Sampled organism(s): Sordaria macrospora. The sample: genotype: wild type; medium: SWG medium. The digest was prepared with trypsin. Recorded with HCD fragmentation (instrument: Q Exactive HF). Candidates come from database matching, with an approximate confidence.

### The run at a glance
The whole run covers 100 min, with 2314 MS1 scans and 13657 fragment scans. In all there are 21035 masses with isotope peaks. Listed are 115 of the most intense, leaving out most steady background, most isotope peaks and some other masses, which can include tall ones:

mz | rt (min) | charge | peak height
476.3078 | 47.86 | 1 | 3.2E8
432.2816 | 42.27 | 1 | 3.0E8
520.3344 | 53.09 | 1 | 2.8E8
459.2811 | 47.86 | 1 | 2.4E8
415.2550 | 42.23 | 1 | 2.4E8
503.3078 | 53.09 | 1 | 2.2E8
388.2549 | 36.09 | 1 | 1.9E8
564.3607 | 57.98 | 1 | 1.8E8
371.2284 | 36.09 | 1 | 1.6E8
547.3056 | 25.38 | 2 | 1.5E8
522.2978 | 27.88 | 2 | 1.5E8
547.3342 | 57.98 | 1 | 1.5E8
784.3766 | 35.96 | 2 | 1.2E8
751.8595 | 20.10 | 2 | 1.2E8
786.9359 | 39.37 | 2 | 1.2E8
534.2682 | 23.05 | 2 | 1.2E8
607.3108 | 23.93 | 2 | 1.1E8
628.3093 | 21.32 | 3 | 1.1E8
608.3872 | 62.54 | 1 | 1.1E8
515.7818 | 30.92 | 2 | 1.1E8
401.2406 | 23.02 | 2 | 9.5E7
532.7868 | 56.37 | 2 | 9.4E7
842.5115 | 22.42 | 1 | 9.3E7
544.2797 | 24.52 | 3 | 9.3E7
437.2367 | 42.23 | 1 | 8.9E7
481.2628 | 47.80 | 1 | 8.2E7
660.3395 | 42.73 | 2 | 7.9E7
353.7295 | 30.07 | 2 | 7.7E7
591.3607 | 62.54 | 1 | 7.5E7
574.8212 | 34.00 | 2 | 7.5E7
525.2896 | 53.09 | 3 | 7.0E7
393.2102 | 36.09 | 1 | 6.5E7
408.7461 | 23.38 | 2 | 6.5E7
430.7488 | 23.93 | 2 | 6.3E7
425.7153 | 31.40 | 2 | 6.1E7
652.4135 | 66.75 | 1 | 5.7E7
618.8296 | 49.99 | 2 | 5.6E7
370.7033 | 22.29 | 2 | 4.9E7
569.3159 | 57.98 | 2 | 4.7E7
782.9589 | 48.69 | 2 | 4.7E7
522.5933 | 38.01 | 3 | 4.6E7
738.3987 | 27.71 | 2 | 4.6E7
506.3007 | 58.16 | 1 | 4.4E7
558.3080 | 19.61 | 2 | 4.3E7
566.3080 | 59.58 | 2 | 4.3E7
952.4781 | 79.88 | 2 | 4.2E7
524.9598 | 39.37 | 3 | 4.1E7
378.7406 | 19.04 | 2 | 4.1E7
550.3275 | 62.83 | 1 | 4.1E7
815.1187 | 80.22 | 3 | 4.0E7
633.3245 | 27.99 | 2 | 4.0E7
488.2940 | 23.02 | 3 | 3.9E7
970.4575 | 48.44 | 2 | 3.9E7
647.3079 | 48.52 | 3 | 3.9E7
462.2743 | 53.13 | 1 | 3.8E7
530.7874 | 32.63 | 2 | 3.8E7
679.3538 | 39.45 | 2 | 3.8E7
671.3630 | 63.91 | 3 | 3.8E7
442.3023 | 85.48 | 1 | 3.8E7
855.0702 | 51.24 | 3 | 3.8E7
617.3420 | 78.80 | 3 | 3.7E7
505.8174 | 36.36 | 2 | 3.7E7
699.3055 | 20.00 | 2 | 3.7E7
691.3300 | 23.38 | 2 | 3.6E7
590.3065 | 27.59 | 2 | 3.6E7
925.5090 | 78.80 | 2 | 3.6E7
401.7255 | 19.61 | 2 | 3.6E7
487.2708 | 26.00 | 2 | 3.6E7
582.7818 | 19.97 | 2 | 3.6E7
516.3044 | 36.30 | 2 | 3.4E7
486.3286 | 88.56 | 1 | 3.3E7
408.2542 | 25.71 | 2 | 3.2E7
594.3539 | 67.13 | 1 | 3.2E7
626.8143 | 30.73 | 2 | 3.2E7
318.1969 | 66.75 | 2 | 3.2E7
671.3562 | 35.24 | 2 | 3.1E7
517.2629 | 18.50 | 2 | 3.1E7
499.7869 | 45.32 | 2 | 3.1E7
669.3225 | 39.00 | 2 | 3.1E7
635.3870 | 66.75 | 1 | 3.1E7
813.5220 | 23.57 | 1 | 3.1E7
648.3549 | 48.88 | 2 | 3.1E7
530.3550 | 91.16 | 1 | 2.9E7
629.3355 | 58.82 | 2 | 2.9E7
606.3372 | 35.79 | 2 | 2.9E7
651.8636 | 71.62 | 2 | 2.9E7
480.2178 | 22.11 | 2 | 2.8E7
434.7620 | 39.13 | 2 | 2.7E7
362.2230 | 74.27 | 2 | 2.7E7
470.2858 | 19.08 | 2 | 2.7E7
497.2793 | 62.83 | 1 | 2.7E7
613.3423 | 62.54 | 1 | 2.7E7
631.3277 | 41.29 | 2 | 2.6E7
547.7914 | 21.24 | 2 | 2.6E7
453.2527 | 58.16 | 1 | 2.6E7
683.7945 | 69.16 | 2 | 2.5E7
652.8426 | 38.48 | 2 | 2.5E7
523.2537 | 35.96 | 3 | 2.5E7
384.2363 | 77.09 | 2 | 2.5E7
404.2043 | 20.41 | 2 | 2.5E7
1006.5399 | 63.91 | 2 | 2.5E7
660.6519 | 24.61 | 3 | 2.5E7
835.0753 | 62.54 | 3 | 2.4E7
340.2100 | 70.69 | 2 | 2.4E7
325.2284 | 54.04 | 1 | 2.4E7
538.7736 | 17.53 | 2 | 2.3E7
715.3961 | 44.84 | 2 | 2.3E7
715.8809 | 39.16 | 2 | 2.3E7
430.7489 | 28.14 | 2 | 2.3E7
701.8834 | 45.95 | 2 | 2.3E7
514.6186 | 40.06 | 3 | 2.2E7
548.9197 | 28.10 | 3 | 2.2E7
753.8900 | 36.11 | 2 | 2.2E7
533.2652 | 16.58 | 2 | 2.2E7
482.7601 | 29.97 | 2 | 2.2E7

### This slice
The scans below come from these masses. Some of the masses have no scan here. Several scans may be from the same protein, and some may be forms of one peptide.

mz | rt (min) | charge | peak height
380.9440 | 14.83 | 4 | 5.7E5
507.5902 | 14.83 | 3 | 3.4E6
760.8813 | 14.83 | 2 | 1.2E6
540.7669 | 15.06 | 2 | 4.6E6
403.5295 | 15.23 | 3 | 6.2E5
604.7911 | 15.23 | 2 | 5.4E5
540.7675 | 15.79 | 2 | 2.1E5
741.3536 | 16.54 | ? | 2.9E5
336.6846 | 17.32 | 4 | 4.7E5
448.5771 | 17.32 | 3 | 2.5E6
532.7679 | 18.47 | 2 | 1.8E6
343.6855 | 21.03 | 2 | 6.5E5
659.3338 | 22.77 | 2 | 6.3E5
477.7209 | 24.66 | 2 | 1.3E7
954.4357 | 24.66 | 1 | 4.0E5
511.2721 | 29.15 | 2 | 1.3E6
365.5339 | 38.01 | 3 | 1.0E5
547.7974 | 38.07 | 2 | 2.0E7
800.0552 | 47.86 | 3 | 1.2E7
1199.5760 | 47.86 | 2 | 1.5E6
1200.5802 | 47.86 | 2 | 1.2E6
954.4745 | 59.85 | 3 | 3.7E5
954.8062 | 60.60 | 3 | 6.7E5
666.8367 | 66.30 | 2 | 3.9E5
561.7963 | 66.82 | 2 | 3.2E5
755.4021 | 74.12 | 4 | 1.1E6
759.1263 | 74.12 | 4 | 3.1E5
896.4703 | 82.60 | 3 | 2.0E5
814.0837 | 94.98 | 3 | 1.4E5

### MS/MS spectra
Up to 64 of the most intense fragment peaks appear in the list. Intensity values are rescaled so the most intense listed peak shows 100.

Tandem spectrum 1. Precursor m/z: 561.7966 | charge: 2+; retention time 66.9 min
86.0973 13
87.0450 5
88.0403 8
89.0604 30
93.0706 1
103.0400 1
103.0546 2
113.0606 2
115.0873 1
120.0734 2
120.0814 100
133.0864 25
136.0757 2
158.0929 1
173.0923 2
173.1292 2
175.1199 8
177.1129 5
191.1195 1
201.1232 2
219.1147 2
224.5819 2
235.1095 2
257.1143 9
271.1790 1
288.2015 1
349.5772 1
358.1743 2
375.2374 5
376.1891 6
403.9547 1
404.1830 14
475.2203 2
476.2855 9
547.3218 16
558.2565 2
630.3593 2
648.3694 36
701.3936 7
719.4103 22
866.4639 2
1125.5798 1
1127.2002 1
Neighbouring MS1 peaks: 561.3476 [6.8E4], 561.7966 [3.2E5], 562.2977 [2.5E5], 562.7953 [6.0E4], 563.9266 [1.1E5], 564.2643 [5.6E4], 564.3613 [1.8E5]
Sequences that fit:
1) [Formyl]-LDFATATSIR (confidence 90%)
Source protein: Acetyl-CoA hydrolase (SMACR_09176, A0A8S8ZFY2)
Marked peaks:
ion	m/z
F immonium	120.0814
y6	648.3694
y7	719.4103
y5	547.3218
b3	404.1830
L/I immonium	86.0973
y4	476.2855
b2	257.1143
y1	175.1199
D immonium	88.0403
y7-H2O	701.3936
a3	376.1891
y3	375.2374
AT internal	173.0923
y6-H2O	630.3593
b4	475.2203
FA internal	219.1147
SI-CO internal	173.1292
SI internal	201.1232
b5-H2O	558.2565
FA-CO internal	191.1195
y2	288.2015
y1-NH3	158.0929
y2-NH3	271.1790

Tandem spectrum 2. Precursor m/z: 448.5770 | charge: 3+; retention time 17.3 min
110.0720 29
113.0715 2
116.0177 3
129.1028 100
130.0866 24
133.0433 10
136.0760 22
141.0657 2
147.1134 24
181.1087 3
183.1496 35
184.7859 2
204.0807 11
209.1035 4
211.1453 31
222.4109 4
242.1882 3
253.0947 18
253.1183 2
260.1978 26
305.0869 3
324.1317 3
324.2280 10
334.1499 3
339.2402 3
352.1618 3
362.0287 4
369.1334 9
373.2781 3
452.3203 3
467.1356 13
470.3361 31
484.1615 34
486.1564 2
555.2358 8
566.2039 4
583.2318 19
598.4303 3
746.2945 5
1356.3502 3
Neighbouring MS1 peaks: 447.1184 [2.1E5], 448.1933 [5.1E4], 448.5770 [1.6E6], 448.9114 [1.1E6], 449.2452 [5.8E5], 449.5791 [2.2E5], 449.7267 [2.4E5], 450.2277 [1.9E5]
Sequences that fit:
1) C[Carbamidomethyl]AHDVYKPILK (confidence 99%)
Source protein: Acetyl-CoA hydrolase (SMACR_09176, A0A8S8ZFY2)
Marked peaks:
ion	m/z
y1-H2O	129.1028
PI-CO internal	183.1496
b4	484.1615
y4	470.3361
PI internal	211.1453
H immonium	110.0720
y2	260.1978
y1	147.1134
y1-NH3	130.0866
Y immonium	136.0760
b5	583.2318
HD internal	253.0947
a2	204.0807
a1	133.0433
PIL internal	324.2280
b3	369.1334
a5	555.2358
b6	746.2945
AH internal	209.1035
AHD internal	324.1317
y3	373.2781
y2-H2O	242.1882
HDV internal	352.1618
y5	598.4303
AH-CO internal	181.1087
KPI internal	339.2402

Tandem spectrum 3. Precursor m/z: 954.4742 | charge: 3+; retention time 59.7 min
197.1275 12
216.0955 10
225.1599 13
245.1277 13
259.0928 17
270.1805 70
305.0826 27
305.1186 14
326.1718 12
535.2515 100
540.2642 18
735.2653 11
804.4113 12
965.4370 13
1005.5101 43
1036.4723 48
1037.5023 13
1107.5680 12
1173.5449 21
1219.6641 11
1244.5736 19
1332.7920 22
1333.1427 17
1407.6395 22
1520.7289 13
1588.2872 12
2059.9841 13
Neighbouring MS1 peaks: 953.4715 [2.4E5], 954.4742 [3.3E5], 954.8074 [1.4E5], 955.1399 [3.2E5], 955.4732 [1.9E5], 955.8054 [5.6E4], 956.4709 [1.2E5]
Sequences that fit:
1) LGVIGM[Oxidation]NTPVEVDIYAHANSTNVMGSR (confidence 90%)
Source protein: Acetyl-CoA hydrolase (SMACR_09176, A0A8S8ZFY2)
Marked peaks:
ion	m/z
b3	270.1805
y10	1036.4723
y13	1407.6395
y11	1173.5449
y12	1244.5736
PVEVD internal	540.2642
y9	965.4370
y14	1520.7289
y19	2059.9841
y2-NH3	245.1277
PVE internal	326.1718

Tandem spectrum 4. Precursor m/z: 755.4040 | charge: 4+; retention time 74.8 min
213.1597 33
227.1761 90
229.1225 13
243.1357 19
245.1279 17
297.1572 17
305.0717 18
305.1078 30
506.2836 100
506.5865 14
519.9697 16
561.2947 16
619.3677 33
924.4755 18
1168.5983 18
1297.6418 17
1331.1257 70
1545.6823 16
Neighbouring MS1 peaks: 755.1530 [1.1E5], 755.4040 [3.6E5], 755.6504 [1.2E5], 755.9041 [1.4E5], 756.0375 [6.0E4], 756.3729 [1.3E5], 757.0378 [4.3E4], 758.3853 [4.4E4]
Sequences that fit:
1) IIIEVNTAIPSFDGLHDITFSDLPPHR selected as M+1 (confidence 55%)
Source protein: Acetyl-CoA hydrolase (SMACR_09176, A0A8S8ZFY2), if the peptide is right
Marked peaks:
ion	m/z
y4	506.2836
b2	227.1761
y5	619.3677
IE internal	243.1357
y21++	1168.5983
y4-NH3++	245.1279
y11	1297.6418

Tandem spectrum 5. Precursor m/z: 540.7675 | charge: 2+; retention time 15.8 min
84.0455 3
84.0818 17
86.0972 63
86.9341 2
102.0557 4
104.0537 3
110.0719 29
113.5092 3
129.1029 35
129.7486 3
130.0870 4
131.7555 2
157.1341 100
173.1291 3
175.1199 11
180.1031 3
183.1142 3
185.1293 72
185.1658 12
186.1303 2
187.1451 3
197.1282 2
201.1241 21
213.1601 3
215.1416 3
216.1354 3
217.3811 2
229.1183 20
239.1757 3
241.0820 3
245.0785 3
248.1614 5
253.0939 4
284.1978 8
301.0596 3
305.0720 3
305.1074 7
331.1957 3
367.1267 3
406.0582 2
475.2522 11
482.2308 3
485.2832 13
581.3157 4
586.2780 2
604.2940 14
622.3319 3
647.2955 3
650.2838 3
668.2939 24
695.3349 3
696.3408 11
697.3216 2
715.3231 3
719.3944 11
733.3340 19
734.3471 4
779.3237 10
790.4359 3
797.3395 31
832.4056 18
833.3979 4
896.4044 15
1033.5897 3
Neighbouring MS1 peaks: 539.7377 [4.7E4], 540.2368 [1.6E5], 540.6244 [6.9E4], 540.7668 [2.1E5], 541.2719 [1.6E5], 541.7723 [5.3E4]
Sequences that fit:
1) ALVEEGSM[Oxidation]TK (confidence 99%)
Source protein: Acetyl-CoA hydrolase (SMACR_09176, A0A8S8ZFY2)
Marked peaks:
ion	m/z
a2	157.1341
b2	185.1293
L/I immonium	86.0972
y1-H2O	129.1029
y7	797.3395
y6	668.2939
VE-CO internal	201.1241
VE internal	229.1183
y7-CH4SO	733.3340
y8-CH4SO	832.4056
K-NH3 immonium	84.0818
y8	896.4044
y6-CH4SO	604.2940
LV-CO internal	185.1658
y5-CH4SO	475.2522
y7-H2O	779.3237
b3	284.1978
y2	248.1614
y1-NH3	130.0870
E immonium	102.0557
E-H2O immonium	84.0455
y6-H2O	650.2838
M immonium	104.0537
LV internal	213.1601
y4	482.2308
b2 M+1	186.1303

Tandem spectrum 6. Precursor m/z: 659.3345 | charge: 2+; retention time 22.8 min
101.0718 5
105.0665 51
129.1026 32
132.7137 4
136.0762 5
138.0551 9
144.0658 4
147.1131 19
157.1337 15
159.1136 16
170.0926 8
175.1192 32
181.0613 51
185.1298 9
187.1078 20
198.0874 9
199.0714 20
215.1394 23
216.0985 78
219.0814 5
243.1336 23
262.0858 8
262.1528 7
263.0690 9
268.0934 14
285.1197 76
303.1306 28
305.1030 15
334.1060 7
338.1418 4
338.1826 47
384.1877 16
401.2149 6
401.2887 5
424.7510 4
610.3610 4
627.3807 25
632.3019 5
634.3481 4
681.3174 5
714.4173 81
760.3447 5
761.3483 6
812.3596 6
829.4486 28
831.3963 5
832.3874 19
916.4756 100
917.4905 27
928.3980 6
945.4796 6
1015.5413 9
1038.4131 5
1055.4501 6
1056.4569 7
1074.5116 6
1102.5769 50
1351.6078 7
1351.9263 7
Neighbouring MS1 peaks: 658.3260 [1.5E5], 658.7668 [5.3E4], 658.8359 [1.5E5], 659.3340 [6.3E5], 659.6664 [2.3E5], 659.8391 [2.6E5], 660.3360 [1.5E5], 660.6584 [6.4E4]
Sequences that fit:
1) SQSVSN[Deamidated]SPEIIR (confidence 99%)
Source protein: Acetyl-CoA hydrolase (SMACR_09176, A0A8S8ZFY2)
Marked peaks:
ion	m/z
y8	916.4756
y6	714.4173
b2	216.0985
b3-H2O	285.1197
y10	1102.5769
y1	175.1192
y7	829.4486
b3	303.1306
y5	627.3807
EI-CO internal	215.1394
EI internal	243.1336
SV internal	187.1078
b2-NH3	199.0714
SV-CO internal	159.1136
b4-H2O	384.1877
y9	1015.5413
b2-H2O	198.0874
Q immonium	101.0718
y3	401.2887
y5-NH3	610.3610

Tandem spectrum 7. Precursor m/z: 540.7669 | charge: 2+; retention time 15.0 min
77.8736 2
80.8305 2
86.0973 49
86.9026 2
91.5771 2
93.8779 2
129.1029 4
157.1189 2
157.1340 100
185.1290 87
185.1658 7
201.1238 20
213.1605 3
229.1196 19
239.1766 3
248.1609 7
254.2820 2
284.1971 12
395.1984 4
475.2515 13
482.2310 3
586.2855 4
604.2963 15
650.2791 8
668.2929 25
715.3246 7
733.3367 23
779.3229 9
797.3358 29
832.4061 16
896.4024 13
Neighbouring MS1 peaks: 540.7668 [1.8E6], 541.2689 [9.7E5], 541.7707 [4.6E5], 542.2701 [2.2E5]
Same precursor as scan 5. Recurring here: that scan's b2, b3, y2, y4, y6, y7 and y8.
Sequences that fit:
1) ALVEEGSM[Oxidation]TK (confidence 99%)
Source protein: Acetyl-CoA hydrolase (SMACR_09176, A0A8S8ZFY2)
Marked peaks:
ion	m/z
a2	157.1340
b2	185.1290
L/I immonium	86.0973
y7	797.3358
y6	668.2929
y7-CH4SO	733.3367
VE-CO internal	201.1238
VE internal	229.1196
y8-CH4SO	832.4061
y6-CH4SO	604.2963
y8	896.4024
y5-CH4SO	475.2515
b3	284.1971
y7-H2O	779.3229
y6-H2O	650.2791
y2	248.1609
LV-CO internal	185.1658
y3	395.1984
y1-H2O	129.1029
y4	482.2310
LV internal	213.1605

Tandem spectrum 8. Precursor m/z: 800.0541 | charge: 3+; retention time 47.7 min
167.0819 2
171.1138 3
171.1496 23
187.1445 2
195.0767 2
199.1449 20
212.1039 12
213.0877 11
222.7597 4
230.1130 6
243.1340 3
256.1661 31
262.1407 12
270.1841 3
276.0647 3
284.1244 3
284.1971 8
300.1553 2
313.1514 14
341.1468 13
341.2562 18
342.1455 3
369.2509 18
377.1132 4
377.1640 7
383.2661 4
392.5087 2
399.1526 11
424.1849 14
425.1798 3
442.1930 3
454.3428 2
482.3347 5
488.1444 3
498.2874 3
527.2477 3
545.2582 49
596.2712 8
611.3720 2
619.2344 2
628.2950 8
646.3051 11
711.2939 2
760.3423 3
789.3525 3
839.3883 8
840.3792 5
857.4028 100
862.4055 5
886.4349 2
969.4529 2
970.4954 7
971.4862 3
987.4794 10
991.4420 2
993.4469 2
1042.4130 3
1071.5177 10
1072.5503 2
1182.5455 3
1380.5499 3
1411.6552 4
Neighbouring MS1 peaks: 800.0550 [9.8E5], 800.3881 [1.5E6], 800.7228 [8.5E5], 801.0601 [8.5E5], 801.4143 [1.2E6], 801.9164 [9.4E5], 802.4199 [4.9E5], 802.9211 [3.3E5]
Sequences that fit:
1) VVGIIEC[Carbamidomethyl]DTPDQTLPNTPADDK (confidence 99%)
Source protein: Acetyl-CoA hydrolase (SMACR_09176, A0A8S8ZFY2)
Marked peaks:
ion	m/z
y8	857.4028
y5	545.2582
b3	256.1661
a2	171.1496
b2	199.1449
a4	341.2562
b4	369.2509
PNT internal	313.1514
PDQ internal	341.1468
PN internal	212.1039
y2	262.1407
PADD internal	399.1526
PD internal	213.0877
y6	646.3051
b9	987.4794
y8-H2O	839.3883
y6-H2O	628.2950
GII internal	284.1971
PNTPAD internal	596.2712
y9	970.4954
y3	377.1640
QT internal	230.1130
b5	482.3347
y8-NH3	840.3792
y13	1411.6552
VGII internal	383.2661
C[Carbamidomethyl]DT internal	377.1132
y7	760.3423
IE internal	243.1340
GI internal	171.1138
C[Carbamidomethyl]D internal	276.0647
VGI internal	270.1841
TPDQ internal	442.1930
y5-H2O	527.2477
PAD internal	284.1244
b8	886.4349
b6	611.3720
a5	454.3428

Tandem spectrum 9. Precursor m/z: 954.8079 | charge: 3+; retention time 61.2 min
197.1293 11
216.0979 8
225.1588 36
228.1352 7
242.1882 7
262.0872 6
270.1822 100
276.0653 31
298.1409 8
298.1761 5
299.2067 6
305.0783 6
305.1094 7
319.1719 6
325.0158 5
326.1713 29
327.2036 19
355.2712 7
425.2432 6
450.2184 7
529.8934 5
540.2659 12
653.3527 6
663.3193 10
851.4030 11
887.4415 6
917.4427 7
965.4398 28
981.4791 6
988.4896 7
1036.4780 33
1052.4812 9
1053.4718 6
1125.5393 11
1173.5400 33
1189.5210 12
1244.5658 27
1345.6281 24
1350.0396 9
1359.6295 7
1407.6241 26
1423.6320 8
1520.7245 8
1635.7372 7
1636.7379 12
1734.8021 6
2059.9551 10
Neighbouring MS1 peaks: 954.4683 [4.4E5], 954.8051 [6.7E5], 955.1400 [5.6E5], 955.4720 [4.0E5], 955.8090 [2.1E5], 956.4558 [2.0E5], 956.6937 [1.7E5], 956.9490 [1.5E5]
Sequences that fit:
1) LGVIGM[Oxidation]NTPVEVDIYAHANSTNVMGSR selected as M+1 (confidence 90%)
2) LGVIGM[Oxidation]N[Deamidated]TPVEVDIYAHANSTNVMGSR (confidence 5%)
The extra dalton could be deamidation or an isotope peak.
Source protein: Acetyl-CoA hydrolase (SMACR_09176, A0A8S8ZFY2)
Marked peaks for the leading candidate:
ion	m/z
b3	270.1822
y11	1173.5400
y10	1036.4780
PVE internal	326.1713
y9	965.4398
y12	1244.5658
y13	1407.6241
PVEVD internal	540.2659
y15 M+1	1636.7379
PV internal	197.1293
y8	851.4030
y19	2059.9551
y6	663.3193
y14	1520.7245
NT internal	216.0979
y15	1635.7372
a3	242.1882
y4	450.2184
y3	319.1719
y16	1734.8021
TPV internal	298.1761

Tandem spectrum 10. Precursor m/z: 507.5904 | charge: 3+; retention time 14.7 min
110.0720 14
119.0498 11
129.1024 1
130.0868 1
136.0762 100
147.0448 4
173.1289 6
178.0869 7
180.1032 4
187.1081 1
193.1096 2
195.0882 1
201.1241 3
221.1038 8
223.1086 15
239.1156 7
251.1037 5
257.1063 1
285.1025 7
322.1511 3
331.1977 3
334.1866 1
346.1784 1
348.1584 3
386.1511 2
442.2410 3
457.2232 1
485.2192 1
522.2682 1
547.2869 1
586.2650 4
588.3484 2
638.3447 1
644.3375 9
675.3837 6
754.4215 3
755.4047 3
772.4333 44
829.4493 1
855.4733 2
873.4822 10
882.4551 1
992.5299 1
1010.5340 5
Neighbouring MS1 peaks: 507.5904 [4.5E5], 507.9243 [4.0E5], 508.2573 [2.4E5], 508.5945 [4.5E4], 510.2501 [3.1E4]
Sequences that fit:
1) YSIM[Oxidation]HTPSTRPSK (confidence 99%)
Source protein: Acetyl-CoA hydrolase (SMACR_09176, A0A8S8ZFY2)
Marked peaks:
ion	m/z
Y immonium	136.0762
y7	772.4333
a2	223.1086
H immonium	110.0720
y8	873.4822
HT-H2O internal	221.1038
HT internal	239.1156
M[Oxidation]H internal	285.1025
SI-CO internal	173.1289
y6	675.3837
b2	251.1037
y9	1010.5340
y3	331.1977
PSTR internal	442.2410
SI internal	201.1241
y7-NH3	755.4047
y7-H2O	754.4215
SIM[Oxidation] internal	348.1584
M[Oxidation]HT internal	386.1511
y8-H2O	855.4733
y5	588.3484
y1-H2O	129.1024
b3-H2O	346.1784
y1-NH3	130.0868
y9-H2O	992.5299
M[Oxidation]H-CO internal	257.1063
SIM[Oxidation]H internal	485.2192

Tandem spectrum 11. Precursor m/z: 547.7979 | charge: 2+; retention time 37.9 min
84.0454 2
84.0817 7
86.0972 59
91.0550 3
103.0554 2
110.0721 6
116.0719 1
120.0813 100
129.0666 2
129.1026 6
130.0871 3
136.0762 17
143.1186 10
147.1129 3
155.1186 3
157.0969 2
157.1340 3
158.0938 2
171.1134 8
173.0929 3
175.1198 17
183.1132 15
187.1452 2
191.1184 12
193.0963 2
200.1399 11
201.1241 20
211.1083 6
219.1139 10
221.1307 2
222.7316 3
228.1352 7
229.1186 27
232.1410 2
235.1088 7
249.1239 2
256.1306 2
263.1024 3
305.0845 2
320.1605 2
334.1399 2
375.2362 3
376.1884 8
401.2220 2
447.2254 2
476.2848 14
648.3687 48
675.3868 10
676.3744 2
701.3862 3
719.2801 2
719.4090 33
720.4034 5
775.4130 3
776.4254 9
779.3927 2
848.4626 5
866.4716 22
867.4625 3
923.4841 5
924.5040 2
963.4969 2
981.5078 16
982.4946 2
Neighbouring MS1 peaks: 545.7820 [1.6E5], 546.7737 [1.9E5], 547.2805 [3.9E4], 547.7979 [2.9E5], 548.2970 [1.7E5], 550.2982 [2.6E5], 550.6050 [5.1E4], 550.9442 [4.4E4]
Against scan 1, the neutral mass is about 28.00 Da lighter. Shared peaks include scan 1's y1, y3, y4, y6 and y7. Moved by the same mass: that scan's b2 to 229.1186, b3 to 376.1884, b4 to 447.2254.
Sequences that fit:
1) LDFATATSIR (confidence 99%)
Source protein: Acetyl-CoA hydrolase (SMACR_09176, A0A8S8ZFY2)
Marked peaks:
ion	m/z
F immonium	120.0813
L/I immonium	86.0972
y6	648.3687
y7	719.4090
b2	229.1186
y8	866.4716
a2	201.1241
y1	175.1198
y9	981.5078
y4	476.2848
FA-CO internal	191.1184
FA internal	219.1139
b3	376.1884
DF-CO internal	235.1088
b2-H2O	211.1083
y8-H2O	848.4626
y3	375.2362
DF internal	263.1024
AT internal	173.0929
y1-NH3	158.0938
DFA internal	334.1399
y9-H2O	963.4969
FAT internal	320.1605
b4	447.2254

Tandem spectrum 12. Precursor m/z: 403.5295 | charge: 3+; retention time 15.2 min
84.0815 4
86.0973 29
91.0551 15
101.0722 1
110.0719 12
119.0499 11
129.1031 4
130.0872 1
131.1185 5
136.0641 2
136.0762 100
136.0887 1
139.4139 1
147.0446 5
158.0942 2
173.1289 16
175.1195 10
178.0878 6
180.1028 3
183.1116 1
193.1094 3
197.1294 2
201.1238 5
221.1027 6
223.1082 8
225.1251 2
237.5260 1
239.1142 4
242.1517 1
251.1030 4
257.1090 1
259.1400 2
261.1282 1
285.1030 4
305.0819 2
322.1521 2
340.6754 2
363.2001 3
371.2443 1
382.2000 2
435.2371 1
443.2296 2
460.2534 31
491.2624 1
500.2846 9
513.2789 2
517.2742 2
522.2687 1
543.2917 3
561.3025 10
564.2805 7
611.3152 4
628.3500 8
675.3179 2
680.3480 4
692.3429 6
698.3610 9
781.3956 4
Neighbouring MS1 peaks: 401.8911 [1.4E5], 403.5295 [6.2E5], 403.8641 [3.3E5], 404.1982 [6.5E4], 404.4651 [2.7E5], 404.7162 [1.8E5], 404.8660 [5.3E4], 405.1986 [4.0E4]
Compared with scan 10, the neutral mass is about 312.18 Da lighter. The peaks in common include scan 10's b2. Moved by the same mass: scan 10's y6 to 363.2001 (y3 here), y7 to 460.2534 (y4 here), y8 to 561.3025 (y5 here), y9 to 698.3610 (y6 here).
Sequences that fit:
1) YSIM[Oxidation]HTPSTR (confidence 99%)
Source protein: Acetyl-CoA hydrolase (SMACR_09176, A0A8S8ZFY2)
Marked peaks:
ion	m/z
Y immonium	136.0762
y4	460.2534
L/I immonium	86.0973
SI-CO internal	173.1289
H immonium	110.0719
y5	561.3025
y1	175.1195
y6	698.3610
a2	223.1082
HT-H2O internal	221.1027
SI internal	201.1238
y6-H2O	680.3480
b2	251.1030
M[Oxidation]H internal	285.1030
HT internal	239.1142
y7-CH4SO	781.3956
y5-H2O	543.2917
y3	363.2001
y6-H2O++	340.6754
y2-NH3	259.1400
y1-NH3	158.0942
prec-CH4SO+++	382.2000
y4-NH3	443.2296
M[Oxidation]H-CO internal	257.1090
SI-H2O internal	183.1116
IM[Oxidation] internal	261.1282

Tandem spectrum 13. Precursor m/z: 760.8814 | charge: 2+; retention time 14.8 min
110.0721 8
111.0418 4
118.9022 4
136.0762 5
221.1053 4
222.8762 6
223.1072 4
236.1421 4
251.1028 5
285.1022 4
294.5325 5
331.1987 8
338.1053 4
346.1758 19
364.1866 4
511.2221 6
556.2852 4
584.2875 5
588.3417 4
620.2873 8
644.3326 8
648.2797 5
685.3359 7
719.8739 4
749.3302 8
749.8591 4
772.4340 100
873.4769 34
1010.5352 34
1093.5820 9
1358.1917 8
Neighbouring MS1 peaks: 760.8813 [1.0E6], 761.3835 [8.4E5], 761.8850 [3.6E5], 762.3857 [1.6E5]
The same neutral mass as scan 10, at another charge and at about the same time. The peaks in common include scan 10's b2, y3, y5, y7, y8 and y9.
Sequences that fit:
1) YSIM[Oxidation]HTPSTRPSK (confidence 99%)
Source protein: Acetyl-CoA hydrolase (SMACR_09176, A0A8S8ZFY2)
Marked peaks:
ion	m/z
y7	772.4340
y8	873.4769
y9	1010.5352
b3-H2O	346.1758
y10-CH4SO	1093.5820
b6	749.3302
H immonium	110.0721
a5	620.2873
y3	331.1987
b4	511.2221
b5	648.2797
b2	251.1028
Y immonium	136.0762
a2	223.1072
b3	364.1866
M[Oxidation]H internal	285.1022
y5	588.3417

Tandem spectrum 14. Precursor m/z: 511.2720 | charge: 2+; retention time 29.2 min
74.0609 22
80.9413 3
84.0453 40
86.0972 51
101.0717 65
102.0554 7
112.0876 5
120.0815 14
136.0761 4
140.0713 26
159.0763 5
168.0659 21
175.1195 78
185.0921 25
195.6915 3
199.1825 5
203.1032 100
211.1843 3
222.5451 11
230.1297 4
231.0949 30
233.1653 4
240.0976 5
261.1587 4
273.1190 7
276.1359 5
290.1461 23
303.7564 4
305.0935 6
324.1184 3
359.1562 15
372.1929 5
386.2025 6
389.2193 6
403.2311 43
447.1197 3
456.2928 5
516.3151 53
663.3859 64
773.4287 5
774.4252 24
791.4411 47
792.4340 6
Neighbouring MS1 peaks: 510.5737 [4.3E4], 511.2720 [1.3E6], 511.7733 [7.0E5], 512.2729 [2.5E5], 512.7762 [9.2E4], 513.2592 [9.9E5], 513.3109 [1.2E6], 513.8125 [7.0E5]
Sequences that fit:
1) TEQFLIDR (confidence 99%)
Source protein: Catalase-peroxidase (katG, A0A8S8ZXI8)
Marked peaks:
ion	m/z
a2	203.1032
y1	175.1195
Q immonium	101.0717
y5	663.3859
y4	516.3151
L/I immonium	86.0972
y6	791.4411
y3	403.2311
E-H2O immonium	84.0453
b2	231.0949
y2	290.1461
a1	74.0609
b3	359.1562
F immonium	120.0815
E immonium	102.0554
y2-NH3	273.1190
y3-NH3	386.2025
QFL internal	389.2193
y6-H2O	773.4287
QF internal	276.1359
R-NH3 immonium	112.0876
FL internal	261.1587
FL-CO internal	233.1653

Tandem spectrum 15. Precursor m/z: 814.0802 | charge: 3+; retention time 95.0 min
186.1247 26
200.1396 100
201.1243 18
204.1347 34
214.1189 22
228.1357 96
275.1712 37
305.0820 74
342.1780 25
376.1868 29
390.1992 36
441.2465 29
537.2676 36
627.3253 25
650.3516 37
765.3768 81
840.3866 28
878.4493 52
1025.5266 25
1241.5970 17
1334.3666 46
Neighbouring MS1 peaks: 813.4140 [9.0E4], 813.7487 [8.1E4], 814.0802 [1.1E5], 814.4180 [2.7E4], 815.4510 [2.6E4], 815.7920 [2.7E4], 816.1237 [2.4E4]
Sequences that fit:
1) NLNVWTEVIQDTFLDLFDAGK selected as M+2 (confidence 85%)
2) NLNVWTEVIQ[Deamidated]DTFLDLFDAGK selected as M+1 (confidence 15%)
The extra dalton could be deamidation or an isotope peak.
Source protein: Acetyl-CoA hydrolase (SMACR_09176, A0A8S8ZFY2)
Marked peaks for the leading candidate:
ion	m/z
a2	200.1396
b2	228.1357
y7	765.3768
y3	275.1712
y6	650.3516
y5	537.2676
y4	390.1992
y2	204.1347
b4	441.2465
FLD internal	376.1868
b7-NH3	840.3866
y2-H2O	186.1247
y9	1025.5266
b5	627.3253
b3	342.1780
NV internal	214.1189
y11	1241.5970

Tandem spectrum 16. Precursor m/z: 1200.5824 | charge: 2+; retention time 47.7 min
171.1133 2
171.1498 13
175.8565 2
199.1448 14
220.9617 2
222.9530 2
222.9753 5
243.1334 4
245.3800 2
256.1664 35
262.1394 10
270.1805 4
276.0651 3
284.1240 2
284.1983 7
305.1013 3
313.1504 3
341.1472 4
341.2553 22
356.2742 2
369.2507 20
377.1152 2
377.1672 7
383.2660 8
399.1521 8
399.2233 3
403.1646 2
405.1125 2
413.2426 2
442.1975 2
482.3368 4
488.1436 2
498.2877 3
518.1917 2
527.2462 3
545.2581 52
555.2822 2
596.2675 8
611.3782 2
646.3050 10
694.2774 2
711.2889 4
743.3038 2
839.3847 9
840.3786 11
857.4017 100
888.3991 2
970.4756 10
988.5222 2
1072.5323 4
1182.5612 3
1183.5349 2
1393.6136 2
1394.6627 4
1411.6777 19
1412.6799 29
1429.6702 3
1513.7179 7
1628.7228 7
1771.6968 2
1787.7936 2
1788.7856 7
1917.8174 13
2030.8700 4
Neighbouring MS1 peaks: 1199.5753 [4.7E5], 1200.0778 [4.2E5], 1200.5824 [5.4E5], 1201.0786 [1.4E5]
Sequences that fit:
1) VVGIIEC[Carbamidomethyl]DTPDQ[Deamidated]TLPNTPADDK selected as M+1 (confidence 90%)
Source protein: Acetyl-CoA hydrolase (SMACR_09176, A0A8S8ZFY2)
Marked peaks:
ion	m/z
y8	857.4017
y5	545.2581
b3	256.1664
y13	1412.6799
a4	341.2553
b4	369.2507
b2	199.1448
a2	171.1498
y17	1917.8174
y8-NH3	840.3786
y6	646.3050
y9	970.4756
y2	262.1394
y8-H2O	839.3847
VGII internal	383.2660
PADD internal	399.1521
PNTPAD internal	596.2675
y3	377.1672
GII internal	284.1983
y15	1628.7228
y14	1513.7179
y16	1788.7856
VGI internal	270.1805
y13-H2O	1394.6627
IE internal	243.1334
y18	2030.8700
b5	482.3368
C[Carbamidomethyl]D internal	276.0651
y11-H2O	1182.5612
y5-H2O	527.2462
PNT internal	313.1504
b13	1429.6702
PAD internal	284.1240
IEC[Carbamidomethyl]D internal	518.1917
GI internal	171.1133
y11-NH3	1183.5349
b6	611.3782
C[Carbamidomethyl]DT internal	377.1152
IEC[Carbamidomethyl] internal	403.1646
GIIE internal	413.2426

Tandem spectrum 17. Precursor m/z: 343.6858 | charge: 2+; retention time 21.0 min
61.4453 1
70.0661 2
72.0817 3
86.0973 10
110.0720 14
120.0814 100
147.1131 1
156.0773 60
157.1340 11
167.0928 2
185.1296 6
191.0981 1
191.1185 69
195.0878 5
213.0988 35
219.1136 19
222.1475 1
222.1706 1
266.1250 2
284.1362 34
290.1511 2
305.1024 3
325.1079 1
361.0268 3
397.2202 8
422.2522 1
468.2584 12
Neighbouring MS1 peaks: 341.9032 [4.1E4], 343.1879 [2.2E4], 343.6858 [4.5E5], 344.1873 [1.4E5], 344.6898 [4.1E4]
Sequences that fit:
1) AFAIAGH (confidence 98%)
Source protein: Acetyl-CoA hydrolase (SMACR_09176, A0A8S8ZFY2)
Marked peaks:
ion	m/z
F immonium	120.0814
a2	191.1185
y1	156.0773
y2	213.0988
y3	284.1362
b2	219.1136
H immonium	110.0720
y5	468.2584
AI-CO internal	157.1340
L/I immonium	86.0973
y4	397.2202
AI internal	185.1296
y2-H2O	195.0878
b3	290.1511
y3-H2O	266.1250

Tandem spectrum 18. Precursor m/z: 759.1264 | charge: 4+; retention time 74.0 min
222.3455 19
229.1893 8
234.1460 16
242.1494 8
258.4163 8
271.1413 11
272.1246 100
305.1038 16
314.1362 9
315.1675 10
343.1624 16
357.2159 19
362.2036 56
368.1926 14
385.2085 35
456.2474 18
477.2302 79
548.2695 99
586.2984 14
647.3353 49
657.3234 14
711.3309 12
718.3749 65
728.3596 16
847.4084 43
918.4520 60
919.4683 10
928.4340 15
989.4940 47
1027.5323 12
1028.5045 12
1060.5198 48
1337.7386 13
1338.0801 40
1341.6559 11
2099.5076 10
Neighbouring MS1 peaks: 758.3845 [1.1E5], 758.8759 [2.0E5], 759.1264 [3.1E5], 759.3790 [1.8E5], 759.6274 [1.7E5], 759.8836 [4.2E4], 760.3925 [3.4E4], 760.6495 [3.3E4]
Sequences that fit: unidentified

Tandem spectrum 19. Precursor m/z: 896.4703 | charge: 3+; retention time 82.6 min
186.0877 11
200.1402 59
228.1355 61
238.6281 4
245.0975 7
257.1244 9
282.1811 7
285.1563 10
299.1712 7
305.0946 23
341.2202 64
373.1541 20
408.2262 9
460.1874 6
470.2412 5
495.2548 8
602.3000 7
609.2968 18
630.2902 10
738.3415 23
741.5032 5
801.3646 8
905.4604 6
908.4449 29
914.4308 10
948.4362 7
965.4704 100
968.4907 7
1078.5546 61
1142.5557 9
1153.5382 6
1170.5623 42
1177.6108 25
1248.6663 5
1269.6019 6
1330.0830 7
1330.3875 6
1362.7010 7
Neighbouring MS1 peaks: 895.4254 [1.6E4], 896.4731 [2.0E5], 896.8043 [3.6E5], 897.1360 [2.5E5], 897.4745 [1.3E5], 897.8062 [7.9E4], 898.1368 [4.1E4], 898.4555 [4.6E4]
Sequences that fit:
1) NLLPM[Oxidation]QSGIGNIANAVIGGLENSNFK (confidence 90%)
Source protein: Acetyl-CoA hydrolase (SMACR_09176, A0A8S8ZFY2)
Marked peaks:
ion	m/z
y9	965.4704
b3	341.2202
y10	1078.5546
b2	228.1355
a2	200.1402
y8	908.4449
y11	1177.6108
y6	738.3415
PM[Oxidation]Q internal	373.1541
y5	609.2968
AN internal	186.0877
IGN internal	285.1563
PM[Oxidation]QSGI internal	630.2902
y3	408.2262
ANA internal	257.1244
y4	495.2548
y9-NH3	948.4362
NIA internal	299.1712
y13	1362.7010
PM[Oxidation] internal	245.0975
PM[Oxidation]QS internal	460.1874
y12	1248.6663

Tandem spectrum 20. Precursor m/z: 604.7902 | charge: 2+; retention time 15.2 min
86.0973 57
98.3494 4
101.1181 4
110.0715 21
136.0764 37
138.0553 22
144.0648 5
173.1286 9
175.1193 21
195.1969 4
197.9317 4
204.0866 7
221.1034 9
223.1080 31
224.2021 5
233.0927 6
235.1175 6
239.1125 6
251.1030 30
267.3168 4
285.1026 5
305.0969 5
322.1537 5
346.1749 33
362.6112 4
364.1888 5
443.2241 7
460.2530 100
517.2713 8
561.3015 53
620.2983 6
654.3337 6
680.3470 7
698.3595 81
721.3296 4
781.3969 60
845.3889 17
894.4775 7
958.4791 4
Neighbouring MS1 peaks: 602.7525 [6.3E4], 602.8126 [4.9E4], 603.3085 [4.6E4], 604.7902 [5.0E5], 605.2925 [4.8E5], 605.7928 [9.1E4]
The same neutral mass as scan 12, at another charge and at about the same time. The peaks in common include that scan's b2, y1, y4, y5 and y6.
Sequences that fit:
1) YSIM[Oxidation]HTPSTR (confidence 99%)
Source protein: Acetyl-CoA hydrolase (SMACR_09176, A0A8S8ZFY2)
Marked peaks:
ion	m/z
y4	460.2530
y6	698.3595
y7-CH4SO	781.3969
L/I immonium	86.0973
y5	561.3015
Y immonium	136.0764
b3-H2O	346.1749
a2	223.1080
b2	251.1030
y1	175.1193
H immonium	110.0715
y7	845.3889
HT-H2O internal	221.1034
y6-H2O	680.3470
y8-CH4SO	894.4775
y4-NH3	443.2241
HT internal	239.1125
b2-H2O	233.0927
b3	364.1888
M[Oxidation]H internal	285.1026
y8	958.4791

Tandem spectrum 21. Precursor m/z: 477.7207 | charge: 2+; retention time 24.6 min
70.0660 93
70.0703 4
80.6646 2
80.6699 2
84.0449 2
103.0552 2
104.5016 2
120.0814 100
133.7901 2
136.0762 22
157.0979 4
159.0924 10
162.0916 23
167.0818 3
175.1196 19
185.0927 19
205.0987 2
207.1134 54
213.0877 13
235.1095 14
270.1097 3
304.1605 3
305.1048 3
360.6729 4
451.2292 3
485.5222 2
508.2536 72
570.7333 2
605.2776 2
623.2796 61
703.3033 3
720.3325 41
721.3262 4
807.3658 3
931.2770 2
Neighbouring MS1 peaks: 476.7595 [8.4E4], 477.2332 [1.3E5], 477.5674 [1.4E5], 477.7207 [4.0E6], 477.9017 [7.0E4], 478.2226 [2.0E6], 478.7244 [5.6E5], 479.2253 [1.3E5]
Sequences that fit:
1) FSPDGFER (confidence 99%)
Source protein: Acetyl-CoA hydrolase (SMACR_09176, A0A8S8ZFY2)
Marked peaks:
ion	m/z
F immonium	120.0814
P immonium	70.0660
y4	508.2536
y5	623.2796
a2	207.1134
y6	720.3325
SP internal	185.0927
y1	175.1196
b2	235.1095
PD internal	213.0877
SP-CO internal	157.0979
y6++	360.6729
PDG internal	270.1097
y2	304.1605
y6-NH3	703.3033
y3	451.2292
y7	807.3658
SP-H2O internal	167.0818
GF internal	205.0987
E-H2O immonium	84.0449

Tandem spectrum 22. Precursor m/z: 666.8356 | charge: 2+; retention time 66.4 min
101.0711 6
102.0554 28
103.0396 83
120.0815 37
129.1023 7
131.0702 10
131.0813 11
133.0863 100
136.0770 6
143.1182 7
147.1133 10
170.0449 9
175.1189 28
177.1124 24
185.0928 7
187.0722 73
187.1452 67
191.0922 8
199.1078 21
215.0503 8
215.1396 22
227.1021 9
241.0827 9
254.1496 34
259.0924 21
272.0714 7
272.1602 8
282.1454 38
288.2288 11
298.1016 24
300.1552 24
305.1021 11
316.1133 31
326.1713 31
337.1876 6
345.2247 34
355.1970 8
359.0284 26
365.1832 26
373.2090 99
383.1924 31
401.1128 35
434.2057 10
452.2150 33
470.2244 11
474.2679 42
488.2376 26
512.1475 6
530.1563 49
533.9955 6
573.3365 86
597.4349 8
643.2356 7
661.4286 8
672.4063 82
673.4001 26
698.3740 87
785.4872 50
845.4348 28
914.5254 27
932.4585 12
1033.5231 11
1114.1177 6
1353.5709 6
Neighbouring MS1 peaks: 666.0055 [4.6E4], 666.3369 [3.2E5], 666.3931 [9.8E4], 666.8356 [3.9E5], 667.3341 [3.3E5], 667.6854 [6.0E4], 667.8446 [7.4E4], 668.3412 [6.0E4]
Sequences that fit:
1) [Formyl]-IGTTSFPIDPEK (confidence 85%)
Source protein: Acetyl-CoA hydrolase (SMACR_09176, A0A8S8ZFY2)
Marked peaks:
ion	m/z
y3	373.2090
y6	698.3740
b3-H2O	282.1454
F immonium	120.0815
PID internal	326.1713
b4-H2O	383.1924
E immonium	102.0554
b8	845.4348
b5	488.2376
b3	300.1552
b2	199.1078
b5-H2O	470.2244
y9	1033.5231
y1	147.1133
a3	272.1602
y3-H2O	355.1970
y1-H2O	129.1023

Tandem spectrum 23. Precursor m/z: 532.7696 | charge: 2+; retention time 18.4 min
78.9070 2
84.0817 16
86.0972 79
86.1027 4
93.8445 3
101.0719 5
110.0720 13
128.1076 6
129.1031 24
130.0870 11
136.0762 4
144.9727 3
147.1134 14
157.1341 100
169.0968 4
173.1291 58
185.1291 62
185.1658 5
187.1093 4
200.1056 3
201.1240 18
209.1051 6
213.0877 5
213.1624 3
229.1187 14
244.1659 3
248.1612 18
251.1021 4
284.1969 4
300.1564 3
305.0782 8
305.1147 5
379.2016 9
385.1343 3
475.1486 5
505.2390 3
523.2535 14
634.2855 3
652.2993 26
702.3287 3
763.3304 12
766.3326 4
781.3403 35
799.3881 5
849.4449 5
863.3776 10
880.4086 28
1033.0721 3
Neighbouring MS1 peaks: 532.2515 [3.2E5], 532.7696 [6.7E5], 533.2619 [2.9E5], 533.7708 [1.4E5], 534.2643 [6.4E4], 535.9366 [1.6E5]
Against scan 7, the neutral mass is about 15.99 Da lighter. Recurring here: that scan's b2, b3 and y2. Moved by the same mass: that scan's y3 to 379.2016, y6 to 652.2993, y7 to 781.3403, y8 to 880.4086.
Sequences that fit:
1) ALVEEGSMTK (confidence 99%)
Source protein: Acetyl-CoA hydrolase (SMACR_09176, A0A8S8ZFY2)
Marked peaks:
ion	m/z
a2	157.1341
L/I immonium	86.0972
b2	185.1291
y7	781.3403
y8	880.4086
y6	652.2993
y1-H2O	129.1031
y2	248.1612
VE-CO internal	201.1240
K-NH3 immonium	84.0817
y1	147.1134
y5	523.2535
VE internal	229.1187
y7-H2O	763.3304
y1-NH3	130.0870
y8-NH3	863.3776
y3	379.2016
b3	284.1969
y6-H2O	634.2855
y5-H2O	505.2390

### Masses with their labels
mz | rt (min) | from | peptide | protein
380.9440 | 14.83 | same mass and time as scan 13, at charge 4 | YSIM[Oxidation]HTPSTRPSK | Acetyl-CoA hydrolase (A0A8S8ZFY2)
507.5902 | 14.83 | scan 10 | YSIM[Oxidation]HTPSTRPSK | Acetyl-CoA hydrolase (A0A8S8ZFY2)
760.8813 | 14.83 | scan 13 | YSIM[Oxidation]HTPSTRPSK | Acetyl-CoA hydrolase (A0A8S8ZFY2)
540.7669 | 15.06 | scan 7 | ALVEEGSM[Oxidation]TK | Acetyl-CoA hydrolase (A0A8S8ZFY2)
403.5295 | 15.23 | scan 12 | YSIM[Oxidation]HTPSTR | Acetyl-CoA hydrolase (A0A8S8ZFY2)
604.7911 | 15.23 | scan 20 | YSIM[Oxidation]HTPSTR | Acetyl-CoA hydrolase (A0A8S8ZFY2)
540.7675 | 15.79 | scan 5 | ALVEEGSM[Oxidation]TK | Acetyl-CoA hydrolase (A0A8S8ZFY2)
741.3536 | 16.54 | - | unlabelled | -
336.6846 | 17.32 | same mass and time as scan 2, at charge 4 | C[Carbamidomethyl]AHDVYKPILK | Acetyl-CoA hydrolase (A0A8S8ZFY2)
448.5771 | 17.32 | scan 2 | C[Carbamidomethyl]AHDVYKPILK | Acetyl-CoA hydrolase (A0A8S8ZFY2)
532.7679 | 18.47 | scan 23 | ALVEEGSMTK | Acetyl-CoA hydrolase (A0A8S8ZFY2)
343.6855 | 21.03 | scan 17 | AFAIAGH | Acetyl-CoA hydrolase (A0A8S8ZFY2)
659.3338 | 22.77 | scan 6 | SQSVSN[Deamidated]SPEIIR | Acetyl-CoA hydrolase (A0A8S8ZFY2)
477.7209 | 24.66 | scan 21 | FSPDGFER | Acetyl-CoA hydrolase (A0A8S8ZFY2)
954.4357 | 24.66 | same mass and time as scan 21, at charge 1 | FSPDGFER | Acetyl-CoA hydrolase (A0A8S8ZFY2)
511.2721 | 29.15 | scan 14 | TEQFLIDR | katG
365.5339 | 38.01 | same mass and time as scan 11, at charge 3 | LDFATATSIR | Acetyl-CoA hydrolase (A0A8S8ZFY2)
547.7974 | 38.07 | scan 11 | LDFATATSIR | Acetyl-CoA hydrolase (A0A8S8ZFY2)
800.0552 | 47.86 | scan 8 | VVGIIEC[Carbamidomethyl]DTPDQTLPNTPADDK | Acetyl-CoA hydrolase (A0A8S8ZFY2)
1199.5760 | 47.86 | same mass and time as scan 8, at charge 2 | VVGIIEC[Carbamidomethyl]DTPDQTLPNTPADDK | Acetyl-CoA hydrolase (A0A8S8ZFY2)
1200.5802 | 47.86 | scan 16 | VVGIIEC[Carbamidomethyl]DTPDQ[Deamidated]TLPNTPADDK selected as M+1 | Acetyl-CoA hydrolase (A0A8S8ZFY2)
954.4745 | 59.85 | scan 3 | LGVIGM[Oxidation]NTPVEVDIYAHANSTNVMGSR | Acetyl-CoA hydrolase (A0A8S8ZFY2)
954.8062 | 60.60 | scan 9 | LGVIGM[Oxidation]NTPVEVDIYAHANSTNVMGSR selected as M+1 | Acetyl-CoA hydrolase (A0A8S8ZFY2)
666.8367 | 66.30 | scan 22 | [Formyl]-IGTTSFPIDPEK | Acetyl-CoA hydrolase (A0A8S8ZFY2)
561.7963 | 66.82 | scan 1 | [Formyl]-LDFATATSIR | Acetyl-CoA hydrolase (A0A8S8ZFY2)
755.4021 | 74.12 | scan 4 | IIIEVNTAIPSFDGLHDITFSDLPPHR selected as M+1 (uncertain) | Acetyl-CoA hydrolase (A0A8S8ZFY2), if the peptide is right
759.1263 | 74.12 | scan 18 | unlabelled | -
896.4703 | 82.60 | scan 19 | NLLPM[Oxidation]QSGIGNIANAVIGGLENSNFK | Acetyl-CoA hydrolase (A0A8S8ZFY2)
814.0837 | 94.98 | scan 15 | NLNVWTEVIQDTFLDLFDAGK selected as M+2 | Acetyl-CoA hydrolase (A0A8S8ZFY2)

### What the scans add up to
- Scans 1, 2, 3, 5, 6, 7, 8, 9, 10, 11, 12, 13, 15, 16, 17, 19, 20, 21, 22 and 23: 13 peptides of Acetyl-CoA hydrolase (SMACR_09176, A0A8S8ZFY2). These scans cover residues 217-257, 274-338, 354-365, 367-393, 410-422, 473-483 and 514-523 of its 526 residues. Scan 4 may belong here too.